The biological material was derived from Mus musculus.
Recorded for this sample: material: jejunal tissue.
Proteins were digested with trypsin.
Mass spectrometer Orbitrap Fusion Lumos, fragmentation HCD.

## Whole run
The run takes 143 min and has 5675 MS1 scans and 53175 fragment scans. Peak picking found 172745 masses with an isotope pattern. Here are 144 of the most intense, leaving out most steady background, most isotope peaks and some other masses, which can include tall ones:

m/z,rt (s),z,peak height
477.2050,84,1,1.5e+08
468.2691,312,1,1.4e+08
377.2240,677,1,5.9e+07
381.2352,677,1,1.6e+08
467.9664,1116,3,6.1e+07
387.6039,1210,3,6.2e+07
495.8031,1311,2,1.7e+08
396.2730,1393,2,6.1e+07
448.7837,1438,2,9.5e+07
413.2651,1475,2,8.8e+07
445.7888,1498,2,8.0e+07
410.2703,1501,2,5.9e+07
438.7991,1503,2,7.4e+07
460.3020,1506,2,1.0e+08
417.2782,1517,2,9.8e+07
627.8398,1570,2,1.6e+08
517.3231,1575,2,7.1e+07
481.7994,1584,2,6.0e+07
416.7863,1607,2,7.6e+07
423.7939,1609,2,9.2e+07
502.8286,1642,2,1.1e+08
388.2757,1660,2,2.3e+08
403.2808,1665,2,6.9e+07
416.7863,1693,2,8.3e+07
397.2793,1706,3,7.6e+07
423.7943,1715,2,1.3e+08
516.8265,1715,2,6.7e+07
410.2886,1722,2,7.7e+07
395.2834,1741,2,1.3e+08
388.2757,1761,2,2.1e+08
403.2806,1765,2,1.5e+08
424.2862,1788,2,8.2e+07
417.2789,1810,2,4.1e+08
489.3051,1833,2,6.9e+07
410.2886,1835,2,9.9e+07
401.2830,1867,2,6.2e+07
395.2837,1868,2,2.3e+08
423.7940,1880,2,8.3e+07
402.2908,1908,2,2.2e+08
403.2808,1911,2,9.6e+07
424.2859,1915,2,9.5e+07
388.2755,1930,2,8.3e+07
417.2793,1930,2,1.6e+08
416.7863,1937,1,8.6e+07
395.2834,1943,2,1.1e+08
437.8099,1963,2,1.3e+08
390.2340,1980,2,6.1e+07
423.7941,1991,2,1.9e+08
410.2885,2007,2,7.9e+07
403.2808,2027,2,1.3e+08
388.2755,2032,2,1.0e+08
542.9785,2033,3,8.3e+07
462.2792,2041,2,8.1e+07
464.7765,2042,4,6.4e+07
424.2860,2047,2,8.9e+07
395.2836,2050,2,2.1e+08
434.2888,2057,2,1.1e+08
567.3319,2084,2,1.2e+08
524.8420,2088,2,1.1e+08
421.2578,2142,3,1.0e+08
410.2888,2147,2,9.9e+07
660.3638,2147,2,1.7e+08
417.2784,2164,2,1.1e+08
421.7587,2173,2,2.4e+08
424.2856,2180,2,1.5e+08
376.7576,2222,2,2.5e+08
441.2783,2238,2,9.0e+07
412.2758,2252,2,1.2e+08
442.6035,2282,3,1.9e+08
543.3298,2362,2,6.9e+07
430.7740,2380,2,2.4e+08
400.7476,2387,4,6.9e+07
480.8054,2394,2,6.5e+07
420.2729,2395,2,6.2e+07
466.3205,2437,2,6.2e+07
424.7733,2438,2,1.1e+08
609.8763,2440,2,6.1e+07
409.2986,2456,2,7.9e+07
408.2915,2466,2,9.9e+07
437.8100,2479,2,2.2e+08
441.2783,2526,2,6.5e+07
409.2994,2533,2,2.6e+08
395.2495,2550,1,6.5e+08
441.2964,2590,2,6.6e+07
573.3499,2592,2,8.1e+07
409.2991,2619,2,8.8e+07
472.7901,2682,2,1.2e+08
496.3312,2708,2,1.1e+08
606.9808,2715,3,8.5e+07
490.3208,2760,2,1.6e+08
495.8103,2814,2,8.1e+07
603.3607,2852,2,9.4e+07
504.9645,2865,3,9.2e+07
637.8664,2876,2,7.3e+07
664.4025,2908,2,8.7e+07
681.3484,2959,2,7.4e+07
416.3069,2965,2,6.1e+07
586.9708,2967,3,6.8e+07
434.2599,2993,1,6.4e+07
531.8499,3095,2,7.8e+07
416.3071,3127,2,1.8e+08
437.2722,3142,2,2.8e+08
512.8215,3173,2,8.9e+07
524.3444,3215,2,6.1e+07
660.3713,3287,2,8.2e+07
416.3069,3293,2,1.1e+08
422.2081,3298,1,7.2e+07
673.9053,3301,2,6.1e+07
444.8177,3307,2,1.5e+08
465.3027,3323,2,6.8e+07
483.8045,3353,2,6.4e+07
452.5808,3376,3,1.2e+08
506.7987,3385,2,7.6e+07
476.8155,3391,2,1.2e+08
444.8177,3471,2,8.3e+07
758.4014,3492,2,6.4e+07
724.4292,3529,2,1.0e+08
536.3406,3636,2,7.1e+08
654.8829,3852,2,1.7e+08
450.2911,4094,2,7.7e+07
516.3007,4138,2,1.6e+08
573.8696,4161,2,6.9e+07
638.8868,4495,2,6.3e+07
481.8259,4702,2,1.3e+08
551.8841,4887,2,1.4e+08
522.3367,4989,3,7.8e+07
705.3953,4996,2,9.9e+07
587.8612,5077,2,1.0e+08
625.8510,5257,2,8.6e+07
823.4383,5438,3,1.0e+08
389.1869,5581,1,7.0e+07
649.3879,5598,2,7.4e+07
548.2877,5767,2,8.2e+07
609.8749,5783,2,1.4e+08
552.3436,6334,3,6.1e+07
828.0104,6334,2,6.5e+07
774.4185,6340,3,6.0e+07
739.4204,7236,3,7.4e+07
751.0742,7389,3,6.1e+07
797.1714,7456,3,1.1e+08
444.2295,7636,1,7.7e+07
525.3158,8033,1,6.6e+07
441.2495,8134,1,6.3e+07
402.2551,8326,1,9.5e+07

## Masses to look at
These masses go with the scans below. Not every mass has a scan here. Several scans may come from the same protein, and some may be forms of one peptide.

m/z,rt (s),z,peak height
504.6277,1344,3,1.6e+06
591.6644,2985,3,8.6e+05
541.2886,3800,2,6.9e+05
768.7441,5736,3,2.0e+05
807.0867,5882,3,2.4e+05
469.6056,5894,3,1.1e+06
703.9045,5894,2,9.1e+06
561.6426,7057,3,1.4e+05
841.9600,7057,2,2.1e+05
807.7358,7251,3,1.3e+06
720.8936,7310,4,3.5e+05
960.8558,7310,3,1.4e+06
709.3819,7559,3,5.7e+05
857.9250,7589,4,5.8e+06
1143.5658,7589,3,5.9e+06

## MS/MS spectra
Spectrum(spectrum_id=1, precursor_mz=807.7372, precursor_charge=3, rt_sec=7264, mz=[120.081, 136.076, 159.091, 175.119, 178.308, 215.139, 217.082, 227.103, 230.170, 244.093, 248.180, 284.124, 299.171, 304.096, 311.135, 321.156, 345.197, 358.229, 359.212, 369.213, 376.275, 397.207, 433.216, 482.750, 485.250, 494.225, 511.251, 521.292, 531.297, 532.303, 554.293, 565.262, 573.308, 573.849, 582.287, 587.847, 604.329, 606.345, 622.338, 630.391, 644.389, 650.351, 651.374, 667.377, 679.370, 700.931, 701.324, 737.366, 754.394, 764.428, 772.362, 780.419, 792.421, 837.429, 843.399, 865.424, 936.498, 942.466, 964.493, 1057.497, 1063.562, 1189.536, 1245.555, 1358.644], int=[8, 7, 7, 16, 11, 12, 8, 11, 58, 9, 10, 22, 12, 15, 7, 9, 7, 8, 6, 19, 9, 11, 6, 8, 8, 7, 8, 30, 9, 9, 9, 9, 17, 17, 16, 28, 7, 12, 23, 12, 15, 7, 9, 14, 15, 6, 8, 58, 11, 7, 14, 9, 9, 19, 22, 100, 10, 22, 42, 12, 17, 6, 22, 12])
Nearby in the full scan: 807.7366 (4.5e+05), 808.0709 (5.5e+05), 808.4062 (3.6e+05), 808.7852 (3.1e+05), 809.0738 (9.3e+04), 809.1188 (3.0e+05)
First choice: (+229.16)-AGYTDQVVIGMDVAASEFYR
Confidence: 99%
Source protein: Alpha-enolase (Eno1, P17182)
Marked peaks:
120.081	immonium F
136.076	immonium Y
175.119	y1
217.082	internal TD
230.170	intact tag
244.093	internal DQ
304.096	internal GMD
321.156	y2-NH3
358.229	b2
485.250	y3
521.292	b3
604.329	b4-H2O
622.338	b4
701.324	y5
737.366	b5
772.362	y6
837.429	a6
843.399	y7
865.424	b6
936.498	a7
942.466	y8
964.493	b7
1057.497	y9
1063.562	b8
1245.555	y11
1358.644	y12

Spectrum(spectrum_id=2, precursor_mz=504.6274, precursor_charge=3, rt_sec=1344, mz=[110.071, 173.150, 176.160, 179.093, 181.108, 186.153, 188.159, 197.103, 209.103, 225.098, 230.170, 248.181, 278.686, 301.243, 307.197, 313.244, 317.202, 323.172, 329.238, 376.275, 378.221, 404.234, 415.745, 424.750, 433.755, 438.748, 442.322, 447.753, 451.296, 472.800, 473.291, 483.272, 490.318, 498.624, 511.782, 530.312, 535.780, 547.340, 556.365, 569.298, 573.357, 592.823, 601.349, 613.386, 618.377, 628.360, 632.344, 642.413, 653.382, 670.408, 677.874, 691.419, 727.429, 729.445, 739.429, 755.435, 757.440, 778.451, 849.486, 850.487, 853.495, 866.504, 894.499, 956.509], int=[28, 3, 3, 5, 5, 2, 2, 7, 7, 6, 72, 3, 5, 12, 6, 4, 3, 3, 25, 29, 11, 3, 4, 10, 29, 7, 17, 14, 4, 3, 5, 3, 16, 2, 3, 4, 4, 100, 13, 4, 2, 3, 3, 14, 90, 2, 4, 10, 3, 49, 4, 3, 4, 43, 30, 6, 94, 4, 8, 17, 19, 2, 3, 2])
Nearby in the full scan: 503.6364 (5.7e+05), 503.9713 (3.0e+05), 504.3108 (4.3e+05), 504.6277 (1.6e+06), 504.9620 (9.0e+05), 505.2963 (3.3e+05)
First choice: (+229.16)-VINGGSHAGNK(+229.16)
Confidence: 99%
Source protein: Alpha-enolase (Eno1, P17182) (or a close relative)
Marked peaks:
110.071	immonium H
181.108	internal HA-CO
197.103	internal SH-CO
209.103	internal HA
225.098	internal SH
230.170	intact tag
301.243	a1
329.238	b1
376.275	y1
378.221	y5²⁺
438.748	b7-H2O²⁺
442.322	b2
447.753	b7²⁺
473.291	y2-NH3
483.272	b8²⁺
490.318	y2
498.624	p-H2O³⁺
511.782	b9²⁺
530.312	y3-NH3
535.780	y9²⁺
547.340	y3
556.365	b3
601.349	y4-NH3
613.386	b4
618.377	y4
642.413	a5
653.382	b5-NH3
670.408	b5
729.445	a6
739.429	b6-H2O
755.435	y5
757.440	b6
866.504	a7
894.499	b7
956.509	y8

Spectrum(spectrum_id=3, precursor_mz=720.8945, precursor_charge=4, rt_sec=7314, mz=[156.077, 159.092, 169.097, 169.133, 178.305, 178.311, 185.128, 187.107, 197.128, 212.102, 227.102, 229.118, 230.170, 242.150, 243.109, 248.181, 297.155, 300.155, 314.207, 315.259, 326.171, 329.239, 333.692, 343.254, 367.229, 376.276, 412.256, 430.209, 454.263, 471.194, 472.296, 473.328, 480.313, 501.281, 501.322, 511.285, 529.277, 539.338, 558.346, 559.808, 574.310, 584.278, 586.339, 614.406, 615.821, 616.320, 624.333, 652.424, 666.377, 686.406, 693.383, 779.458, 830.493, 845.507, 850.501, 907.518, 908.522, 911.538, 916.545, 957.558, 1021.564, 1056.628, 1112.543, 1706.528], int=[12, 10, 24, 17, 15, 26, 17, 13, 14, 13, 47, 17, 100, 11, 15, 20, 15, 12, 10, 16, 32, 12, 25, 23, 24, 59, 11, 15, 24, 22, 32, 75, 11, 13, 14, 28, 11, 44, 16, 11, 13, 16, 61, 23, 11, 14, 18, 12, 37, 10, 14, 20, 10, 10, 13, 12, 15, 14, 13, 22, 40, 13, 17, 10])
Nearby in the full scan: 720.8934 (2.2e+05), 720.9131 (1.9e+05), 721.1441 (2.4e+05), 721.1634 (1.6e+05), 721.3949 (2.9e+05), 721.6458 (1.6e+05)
First choice: (+229.16)-HIADLAGNPEVILPVPAFNVINGGSH
Confidence: 99%
Source protein: Alpha-enolase (Eno1, P17182)
Marked peaks:
156.077	y1
230.170	intact tag
242.150	internal LAG
243.109	y2
300.155	internal IAD
326.171	internal PEV
333.692	b4²⁺
367.229	b1
430.209	internal PAFN
454.263	b7²⁺
471.194	y5
480.313	b2
511.285	b8²⁺
529.277	internal PAFNV
559.808	b9²⁺
584.278	y6
615.821	b10-NH3²⁺
616.320	b10-NH3²⁺+i
624.333	b10²⁺
666.377	b4
779.458	b5
850.501	b6
907.518	b7
1021.564	b8
1112.543	y11

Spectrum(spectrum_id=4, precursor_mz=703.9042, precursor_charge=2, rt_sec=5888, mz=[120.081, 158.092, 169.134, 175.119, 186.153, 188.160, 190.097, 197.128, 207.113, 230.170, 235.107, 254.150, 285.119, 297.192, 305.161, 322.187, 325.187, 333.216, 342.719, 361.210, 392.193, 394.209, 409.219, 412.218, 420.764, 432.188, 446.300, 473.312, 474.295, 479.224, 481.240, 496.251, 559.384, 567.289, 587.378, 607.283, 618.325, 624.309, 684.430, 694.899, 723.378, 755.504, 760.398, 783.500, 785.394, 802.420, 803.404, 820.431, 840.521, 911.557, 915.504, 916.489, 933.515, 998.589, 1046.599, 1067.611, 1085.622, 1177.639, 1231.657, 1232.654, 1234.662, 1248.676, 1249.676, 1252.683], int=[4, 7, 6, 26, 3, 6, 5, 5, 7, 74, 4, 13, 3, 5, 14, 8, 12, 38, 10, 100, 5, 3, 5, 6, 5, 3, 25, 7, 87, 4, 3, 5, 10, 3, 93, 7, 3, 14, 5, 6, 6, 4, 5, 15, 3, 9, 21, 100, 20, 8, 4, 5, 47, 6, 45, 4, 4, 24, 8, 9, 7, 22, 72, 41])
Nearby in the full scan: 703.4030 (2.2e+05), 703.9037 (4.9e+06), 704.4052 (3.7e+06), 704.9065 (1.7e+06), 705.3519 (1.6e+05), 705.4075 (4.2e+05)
First choice: (+229.16)-MILPVGASSFR
Confidence: 99%
Source protein: Alpha-enolase (Eno1, P17182)
Marked peaks:
120.081	immonium F
158.092	y1-NH3
169.134	internal PV-CO
175.119	y1
197.128	internal PV
207.113	internal SF-CO
230.170	intact tag
235.107	internal SF
254.150	internal PVG
305.161	y2-NH3
322.187	y2
325.187	internal PVGA
333.216	a1
361.210	b1
392.193	y3-NH3
409.219	y3
412.218	internal PVGAS
446.300	a2
474.295	b2
479.224	y4-NH3
496.251	y4
559.384	a3
567.289	y5
587.378	b3
607.283	y6-NH3
624.309	y6
684.430	b4
694.899	p-H2O²⁺
723.378	y7
755.504	a5
783.500	b5
802.420	y8-H2O
803.404	y8-NH3
820.431	y8
840.521	b6
911.557	b7
915.504	y9-H2O
916.489	y9-NH3
933.515	y9
998.589	b8
1046.599	y10
1067.611	b9-H2O
1085.622	b9

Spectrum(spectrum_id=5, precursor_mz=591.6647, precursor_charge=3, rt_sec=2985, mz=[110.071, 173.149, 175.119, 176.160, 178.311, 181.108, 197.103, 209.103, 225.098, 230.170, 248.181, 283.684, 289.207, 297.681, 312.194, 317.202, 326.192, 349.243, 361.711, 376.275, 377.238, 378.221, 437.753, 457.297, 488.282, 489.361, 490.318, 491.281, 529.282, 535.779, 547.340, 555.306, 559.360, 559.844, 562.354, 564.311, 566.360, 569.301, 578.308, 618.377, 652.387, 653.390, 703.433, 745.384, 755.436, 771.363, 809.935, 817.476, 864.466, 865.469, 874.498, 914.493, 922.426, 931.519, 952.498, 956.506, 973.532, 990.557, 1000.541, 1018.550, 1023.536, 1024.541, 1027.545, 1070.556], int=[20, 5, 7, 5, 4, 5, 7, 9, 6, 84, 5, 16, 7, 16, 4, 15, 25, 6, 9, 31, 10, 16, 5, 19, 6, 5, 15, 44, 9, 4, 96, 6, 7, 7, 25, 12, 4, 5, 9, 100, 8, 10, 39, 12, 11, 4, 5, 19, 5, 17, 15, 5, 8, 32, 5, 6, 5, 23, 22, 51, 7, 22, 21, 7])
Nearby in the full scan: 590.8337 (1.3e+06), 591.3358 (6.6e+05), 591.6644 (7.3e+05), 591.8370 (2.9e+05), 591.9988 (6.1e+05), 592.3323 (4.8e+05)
Against scan 2, the neutral mass is about 261.11 Da heavier. Recurring here: that scan's y1, y2, y3, y4, y5, y5²⁺, y8 and y9²⁺. Moved by the same mass: scan 2's b2 to 703.433 (b4 here), b3 to 817.476 (b5 here), b4 to 874.498 (b6 here), b5 to 931.519 (b7 here), b6 to 1018.550 (b8 here).
First choice: (+229.16)-FNVINGGSHAGNK(+229.16)
Confidence: 99%
Source protein: Alpha-enolase (Eno1, P17182) (or a close relative)
Marked peaks:
110.071	immonium H
181.108	internal HA-CO
197.103	internal SH-CO
209.103	internal HA
225.098	internal SH
230.170	intact tag
349.243	a1
376.275	y1
377.238	b1
378.221	y5²⁺
490.318	y2
491.281	b2
535.779	y9²⁺
547.340	y3
562.354	a3
569.301	b9-H2O²⁺
578.308	b9²⁺
618.377	y4
703.433	b4
755.436	y5
817.476	b5
874.498	b6
914.493	b7-NH3
931.519	b7
956.506	y8
990.557	a8
1000.541	b8-H2O
1018.550	b8
1070.556	y9

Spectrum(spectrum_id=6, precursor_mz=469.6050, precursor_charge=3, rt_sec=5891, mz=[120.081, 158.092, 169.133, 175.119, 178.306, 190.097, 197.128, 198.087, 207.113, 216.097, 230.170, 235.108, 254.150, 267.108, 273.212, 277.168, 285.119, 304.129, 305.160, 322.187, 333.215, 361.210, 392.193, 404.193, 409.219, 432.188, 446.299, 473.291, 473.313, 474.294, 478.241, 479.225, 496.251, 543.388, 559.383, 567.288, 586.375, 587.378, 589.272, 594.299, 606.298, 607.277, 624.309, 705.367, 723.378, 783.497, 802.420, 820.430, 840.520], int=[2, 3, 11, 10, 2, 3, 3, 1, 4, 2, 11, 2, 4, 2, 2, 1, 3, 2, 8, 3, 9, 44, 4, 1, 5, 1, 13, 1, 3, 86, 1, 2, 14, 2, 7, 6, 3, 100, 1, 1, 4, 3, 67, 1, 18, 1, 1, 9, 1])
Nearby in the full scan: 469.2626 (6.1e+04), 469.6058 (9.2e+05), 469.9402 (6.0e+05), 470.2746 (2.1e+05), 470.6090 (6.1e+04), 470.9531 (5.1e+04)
Same neutral mass as scan 4, at another charge and at about the same time. The peaks in common include scan 4's y1, y2, y3, y4, y5, y6, y7 and y8.
First choice: (+229.16)-MILPVGASSFR
Confidence: 99%
Source protein: Alpha-enolase (Eno1, P17182)
Marked peaks:
120.081	immonium F
158.092	y1-NH3
169.133	internal PV-CO
175.119	y1
197.128	internal PV
198.087	internal GAS-H2O
207.113	internal SF-CO
216.097	internal GAS
230.170	intact tag
235.108	internal SF
254.150	internal PVG
305.160	y2-NH3
322.187	y2
333.215	a1
361.210	b1
392.193	y3-NH3
409.219	y3
446.299	a2
474.294	b2
478.241	y4-H2O
479.225	y4-NH3
496.251	y4
559.383	a3
567.288	y5
587.378	b3
606.298	y6-H2O
607.277	y6-NH3
624.309	y6
705.367	y7-H2O
723.378	y7
783.497	b5
802.420	y8-H2O
820.430	y8
840.520	b6

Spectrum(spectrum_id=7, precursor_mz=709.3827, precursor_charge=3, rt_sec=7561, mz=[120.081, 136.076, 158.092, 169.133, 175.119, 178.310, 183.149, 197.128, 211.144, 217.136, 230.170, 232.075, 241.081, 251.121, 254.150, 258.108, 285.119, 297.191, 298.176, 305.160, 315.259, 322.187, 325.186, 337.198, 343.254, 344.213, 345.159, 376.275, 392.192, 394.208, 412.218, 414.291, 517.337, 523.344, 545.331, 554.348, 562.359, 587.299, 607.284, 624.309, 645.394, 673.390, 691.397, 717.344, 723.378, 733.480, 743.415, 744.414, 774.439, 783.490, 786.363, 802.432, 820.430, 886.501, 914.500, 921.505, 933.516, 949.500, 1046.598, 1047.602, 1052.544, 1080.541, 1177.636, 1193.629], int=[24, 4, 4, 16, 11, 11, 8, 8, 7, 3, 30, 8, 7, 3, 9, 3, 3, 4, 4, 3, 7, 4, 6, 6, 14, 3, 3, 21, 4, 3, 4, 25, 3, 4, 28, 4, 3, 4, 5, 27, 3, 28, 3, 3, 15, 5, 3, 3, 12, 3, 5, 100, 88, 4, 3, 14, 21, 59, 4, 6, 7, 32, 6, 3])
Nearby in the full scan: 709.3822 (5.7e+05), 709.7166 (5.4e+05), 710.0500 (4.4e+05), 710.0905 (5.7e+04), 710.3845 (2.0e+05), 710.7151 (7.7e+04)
Relative to scan 4, the neutral mass is about 719.33 Da heavier. Recurring here: scan 4's y1, y2, y6, y7, y8, y9 and y10. Moved by the same mass: scan 4's b1 to 1080.541 (b7 here), b2 to 1193.629 (b8 here).
First choice: (+229.16)-LAMQEFMILPVGASSFR
Confidence: 99%
Source protein: Alpha-enolase (Eno1, P17182)
Marked peaks:
120.081	immonium F
158.092	y1-NH3
169.133	internal PV-CO
175.119	y1
183.149	internal LP-CO
197.128	internal PV
211.144	internal LP
230.170	intact tag
254.150	internal PVG
258.108	internal QE
305.160	y2-NH3
315.259	a1
322.187	y2
325.186	internal PVGA
343.254	b1
392.192	y3-NH3
412.218	internal PVGAS
414.291	b2
517.337	a3
545.331	b3
607.284	y6-NH3
624.309	y6
645.394	a4
673.390	b4
723.378	y7
774.439	a5
802.432	b5
820.430	y8
921.505	a6
933.516	y9
949.500	b6
1046.598	y10
1052.544	a7
1080.541	b7
1177.636	y11
1193.629	b8

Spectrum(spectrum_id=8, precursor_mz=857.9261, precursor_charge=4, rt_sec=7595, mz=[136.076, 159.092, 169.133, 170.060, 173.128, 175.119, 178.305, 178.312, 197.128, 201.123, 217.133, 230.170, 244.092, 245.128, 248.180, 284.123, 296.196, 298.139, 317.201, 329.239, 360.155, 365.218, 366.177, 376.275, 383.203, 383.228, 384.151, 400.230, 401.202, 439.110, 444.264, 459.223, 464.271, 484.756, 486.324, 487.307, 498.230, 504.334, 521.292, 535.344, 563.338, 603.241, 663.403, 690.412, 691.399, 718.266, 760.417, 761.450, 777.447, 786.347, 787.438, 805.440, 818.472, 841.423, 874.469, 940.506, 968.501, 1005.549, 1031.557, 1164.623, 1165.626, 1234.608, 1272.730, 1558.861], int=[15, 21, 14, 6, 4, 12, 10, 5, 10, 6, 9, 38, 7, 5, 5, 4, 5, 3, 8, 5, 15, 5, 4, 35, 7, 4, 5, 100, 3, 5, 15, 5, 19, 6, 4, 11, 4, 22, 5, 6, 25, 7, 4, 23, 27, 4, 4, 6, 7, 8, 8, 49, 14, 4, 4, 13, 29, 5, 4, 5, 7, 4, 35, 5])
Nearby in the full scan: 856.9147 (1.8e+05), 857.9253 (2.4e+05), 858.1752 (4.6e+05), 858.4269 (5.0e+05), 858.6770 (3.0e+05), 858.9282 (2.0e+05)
First choice: (+229.16)-SFVQNYPVVSIEDPFDQDDWGAWQK(+229.16)
Confidence: 99%
Source protein: Alpha-enolase (Eno1, P17182)
Marked peaks:
136.076	immonium Y
159.092	immonium W
169.133	internal PV-CO
173.128	internal SI-CO
197.128	internal PV
201.123	internal SI
217.133	internal PF-CO
230.170	intact tag
244.092	internal DQ
245.128	internal PF
296.196	internal PVV
317.201	b1
360.155	internal DPF
376.275	y1
383.228	internal PVVS
464.271	b2
486.324	y2-H2O
487.307	y2-NH3
504.334	y2
535.344	a3
563.338	b3
603.241	internal PFDQD
663.403	a4
690.412	y3
691.399	b4
718.266	internal PFDQDD
761.450	y4
777.447	a5
805.440	b5
818.472	y5
940.506	a6
968.501	b6
1164.623	b8
1234.608	y8

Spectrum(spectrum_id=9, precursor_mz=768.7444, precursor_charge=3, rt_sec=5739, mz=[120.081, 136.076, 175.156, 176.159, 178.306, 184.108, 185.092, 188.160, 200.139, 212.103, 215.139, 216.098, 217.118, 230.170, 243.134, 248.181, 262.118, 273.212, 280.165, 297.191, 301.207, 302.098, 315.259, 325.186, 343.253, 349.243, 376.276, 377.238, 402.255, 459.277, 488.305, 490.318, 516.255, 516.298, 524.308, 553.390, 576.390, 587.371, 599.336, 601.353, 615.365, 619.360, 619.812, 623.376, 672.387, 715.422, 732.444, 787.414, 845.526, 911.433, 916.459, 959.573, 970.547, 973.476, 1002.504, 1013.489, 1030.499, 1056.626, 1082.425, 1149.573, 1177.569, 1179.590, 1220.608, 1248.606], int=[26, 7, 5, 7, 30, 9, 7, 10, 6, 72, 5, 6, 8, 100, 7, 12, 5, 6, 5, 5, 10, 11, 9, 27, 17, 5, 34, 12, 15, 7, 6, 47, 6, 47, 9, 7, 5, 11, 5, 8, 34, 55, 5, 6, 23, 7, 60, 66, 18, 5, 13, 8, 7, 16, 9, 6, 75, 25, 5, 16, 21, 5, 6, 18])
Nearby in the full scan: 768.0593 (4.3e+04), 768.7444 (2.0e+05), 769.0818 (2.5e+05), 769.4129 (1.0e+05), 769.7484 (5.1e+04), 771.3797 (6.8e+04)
First choice: (+229.16)-ATNVGDEGGFAPNILENK(+229.16)
Confidence: 99%
Source protein: Alpha-enolase (Eno1, P17182)
Marked peaks:
120.081	immonium F
184.108	internal PN-CO
212.103	internal PN
215.139	internal LE-CO
216.098	internal TN
230.170	intact tag
243.134	internal LE
262.118	internal GGF
273.212	a1
301.207	b1
302.098	internal GDE
325.186	internal PNI
376.276	y1
402.255	b2
488.305	a3
490.318	y2
516.298	b3
587.371	a4
601.353	y3-H2O
615.365	b4
619.360	y3
672.387	b5
715.422	y4-NH3
732.444	y4
787.414	b6
845.526	y5
916.459	b7
959.573	y6
973.476	b8
1002.504	a9
1030.499	b9
1056.626	y7
1149.573	a10
1177.569	b10
1220.608	a11
1248.606	b11

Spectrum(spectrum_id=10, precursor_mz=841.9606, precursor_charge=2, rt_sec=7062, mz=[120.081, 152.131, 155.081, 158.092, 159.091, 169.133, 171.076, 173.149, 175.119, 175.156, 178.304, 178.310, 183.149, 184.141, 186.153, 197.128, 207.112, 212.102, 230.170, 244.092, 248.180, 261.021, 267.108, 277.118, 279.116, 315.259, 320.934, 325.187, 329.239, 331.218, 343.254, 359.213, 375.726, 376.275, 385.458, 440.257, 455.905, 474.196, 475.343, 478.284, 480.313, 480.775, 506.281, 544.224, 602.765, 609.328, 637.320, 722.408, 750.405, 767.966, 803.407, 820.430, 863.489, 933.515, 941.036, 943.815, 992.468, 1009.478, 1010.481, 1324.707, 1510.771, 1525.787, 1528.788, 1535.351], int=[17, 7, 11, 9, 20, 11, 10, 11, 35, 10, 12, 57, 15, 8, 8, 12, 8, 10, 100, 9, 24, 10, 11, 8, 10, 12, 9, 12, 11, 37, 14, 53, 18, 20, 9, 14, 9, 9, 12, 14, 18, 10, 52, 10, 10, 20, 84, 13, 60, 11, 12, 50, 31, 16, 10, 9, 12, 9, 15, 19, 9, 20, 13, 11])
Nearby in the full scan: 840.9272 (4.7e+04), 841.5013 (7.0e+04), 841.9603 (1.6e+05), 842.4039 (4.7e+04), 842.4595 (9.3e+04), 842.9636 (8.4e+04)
Against scan 4, the neutral mass is about 276.11 Da heavier. The peaks in common include that scan's y1, y8 and y9. Shifted by that mass: scan 4's b1 to 637.320 (b3 here), b2 to 750.405 (b4 here), b3 to 863.489 (b5 here).
First choice: (+229.16)-EFMILPVGASSFR
Confidence: 99%
Source protein: Alpha-enolase (Eno1, P17182)
Marked peaks:
120.081	immonium F
158.092	y1-NH3
169.133	internal PV-CO
175.119	y1
197.128	internal PV
230.170	intact tag
279.116	internal FM
325.187	internal PVGA
331.218	a1
359.213	b1
478.284	a2
506.281	b2
609.328	a3
637.320	b3
722.408	a4
750.405	b4
803.407	y8-NH3
820.430	y8
863.489	b5
933.515	y9
1324.707	y12

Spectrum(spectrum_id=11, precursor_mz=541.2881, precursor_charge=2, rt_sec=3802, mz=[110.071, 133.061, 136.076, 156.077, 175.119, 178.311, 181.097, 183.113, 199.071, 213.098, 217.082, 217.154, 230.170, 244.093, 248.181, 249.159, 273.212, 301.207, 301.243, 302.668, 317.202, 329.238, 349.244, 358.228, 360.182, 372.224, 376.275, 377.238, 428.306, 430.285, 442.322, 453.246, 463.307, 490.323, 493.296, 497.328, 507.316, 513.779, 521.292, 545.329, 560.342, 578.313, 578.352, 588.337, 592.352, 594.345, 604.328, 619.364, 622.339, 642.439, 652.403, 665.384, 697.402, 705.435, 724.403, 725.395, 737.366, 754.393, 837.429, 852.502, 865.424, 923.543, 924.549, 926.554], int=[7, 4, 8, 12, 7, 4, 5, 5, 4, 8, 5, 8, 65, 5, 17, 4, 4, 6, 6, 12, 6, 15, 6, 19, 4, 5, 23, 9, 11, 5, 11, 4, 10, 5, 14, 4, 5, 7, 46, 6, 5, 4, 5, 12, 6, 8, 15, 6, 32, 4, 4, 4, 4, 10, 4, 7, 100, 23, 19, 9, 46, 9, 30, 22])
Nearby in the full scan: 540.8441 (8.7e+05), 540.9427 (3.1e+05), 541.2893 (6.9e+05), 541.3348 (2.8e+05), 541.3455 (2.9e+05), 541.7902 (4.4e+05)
Relative to scan 1, this peptide measures about 1339.63 Da lighter. Recurring here: that scan's b2, b3, b4, b5 and b6.
First choice: (+229.16)-AGYTDQVV
Confidence: 98%
Source protein: Alpha-enolase (Eno1, P17182)
Marked peaks:
136.076	immonium Y
217.154	y2
230.170	intact tag
273.212	a1
301.207	b1
358.228	b2
493.296	a3
521.292	b3
594.345	a4
604.328	b4-H2O
622.339	b4
737.366	b5
837.429	a6
865.424	b6

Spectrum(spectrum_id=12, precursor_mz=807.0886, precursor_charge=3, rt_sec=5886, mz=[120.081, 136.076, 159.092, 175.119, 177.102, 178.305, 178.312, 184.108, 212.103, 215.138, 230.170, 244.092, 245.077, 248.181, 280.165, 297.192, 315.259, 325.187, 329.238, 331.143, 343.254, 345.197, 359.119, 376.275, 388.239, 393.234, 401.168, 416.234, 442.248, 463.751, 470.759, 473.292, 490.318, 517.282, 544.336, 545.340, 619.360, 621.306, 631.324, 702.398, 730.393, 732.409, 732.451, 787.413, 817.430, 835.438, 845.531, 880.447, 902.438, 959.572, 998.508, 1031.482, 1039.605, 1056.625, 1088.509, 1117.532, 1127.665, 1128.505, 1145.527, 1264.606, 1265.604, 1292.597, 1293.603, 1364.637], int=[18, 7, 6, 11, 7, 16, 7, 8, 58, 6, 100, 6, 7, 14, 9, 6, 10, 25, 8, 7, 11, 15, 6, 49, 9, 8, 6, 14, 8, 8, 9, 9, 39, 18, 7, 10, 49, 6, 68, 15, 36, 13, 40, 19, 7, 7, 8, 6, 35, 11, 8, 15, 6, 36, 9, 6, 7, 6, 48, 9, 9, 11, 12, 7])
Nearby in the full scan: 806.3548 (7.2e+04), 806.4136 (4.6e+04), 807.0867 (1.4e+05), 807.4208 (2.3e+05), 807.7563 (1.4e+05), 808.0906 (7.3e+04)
Relative to scan 9, the neutral mass is about 115.03 Da heavier. Shared peaks include that scan's y1, y2, y3, y4, y5, y6 and y7. Shifted by that mass: scan 9's b1 to 416.234 (b2 here), b2 to 517.282 (b3 here), b3 to 631.324 (b4 here), b4 to 730.393 (b5 here), b5 to 787.413 (b6 here).
First choice: (+229.16)-DATNVGDEGGFAPNILENK(+229.16)
Confidence: 99%
Source protein: Alpha-enolase (Eno1, P17182)
Marked peaks:
120.081	immonium F
184.108	internal PN-CO
212.103	internal PN
230.170	intact tag
244.092	internal EN
245.077	internal DE
325.187	internal PNI
345.197	b1
359.119	internal GDEG
376.275	y1
388.239	a2
401.168	internal VGDE
416.234	b2
473.292	y2-NH3
490.318	y2
517.282	b3
619.360	y3
631.324	b4
702.398	a5
730.393	b5
732.451	y4
787.413	b6
845.531	y5
902.438	b7
959.572	y6
1031.482	b8
1039.605	y7-NH3
1056.625	y7
1088.509	b9
1117.532	a10
1127.665	y8
1128.505	b10-NH3
1145.527	b10
1264.606	a11
1265.604	a11+i
1292.597	b11
1293.603	b11+i

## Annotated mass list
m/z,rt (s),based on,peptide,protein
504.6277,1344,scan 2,(+229.16)-VINGGSHAGNK(+229.16),Eno1 (or a close relative)
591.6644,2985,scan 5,(+229.16)-FNVINGGSHAGNK(+229.16),Eno1 (or a close relative)
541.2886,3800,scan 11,(+229.16)-AGYTDQVV,Eno1
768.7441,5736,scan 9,(+229.16)-ATNVGDEGGFAPNILENK(+229.16),Eno1
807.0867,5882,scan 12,(+229.16)-DATNVGDEGGFAPNILENK(+229.16),Eno1
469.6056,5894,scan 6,(+229.16)-MILPVGASSFR,Eno1
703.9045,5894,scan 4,(+229.16)-MILPVGASSFR,Eno1
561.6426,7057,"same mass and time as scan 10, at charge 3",(+229.16)-EFMILPVGASSFR,Eno1
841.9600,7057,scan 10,(+229.16)-EFMILPVGASSFR,Eno1
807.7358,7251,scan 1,(+229.16)-AGYTDQVVIGMDVAASEFYR,Eno1
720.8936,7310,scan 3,(+229.16)-HIADLAGNPEVILPVPAFNVINGGSH,Eno1
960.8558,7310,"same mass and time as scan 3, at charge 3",(+229.16)-HIADLAGNPEVILPVPAFNVINGGSH,Eno1
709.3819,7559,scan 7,(+229.16)-LAMQEFMILPVGASSFR,Eno1
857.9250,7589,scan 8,(+229.16)-SFVQNYPVVSIEDPFDQDDWGAWQK(+229.16),Eno1
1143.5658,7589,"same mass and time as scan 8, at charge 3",(+229.16)-SFVQNYPVVSIEDPFDQDDWGAWQK(+229.16),Eno1

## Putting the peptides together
- Scans 1, 2, 3, 4, 5, 6, 7, 8, 9, 10, 11 and 12: 11 peptides of Alpha-enolase (Eno1, P17182). These scans cover residues 133-179, 203-221, 234-253 and 282-306 of its 434 residues. 2 of the peptides could also come from a close relative.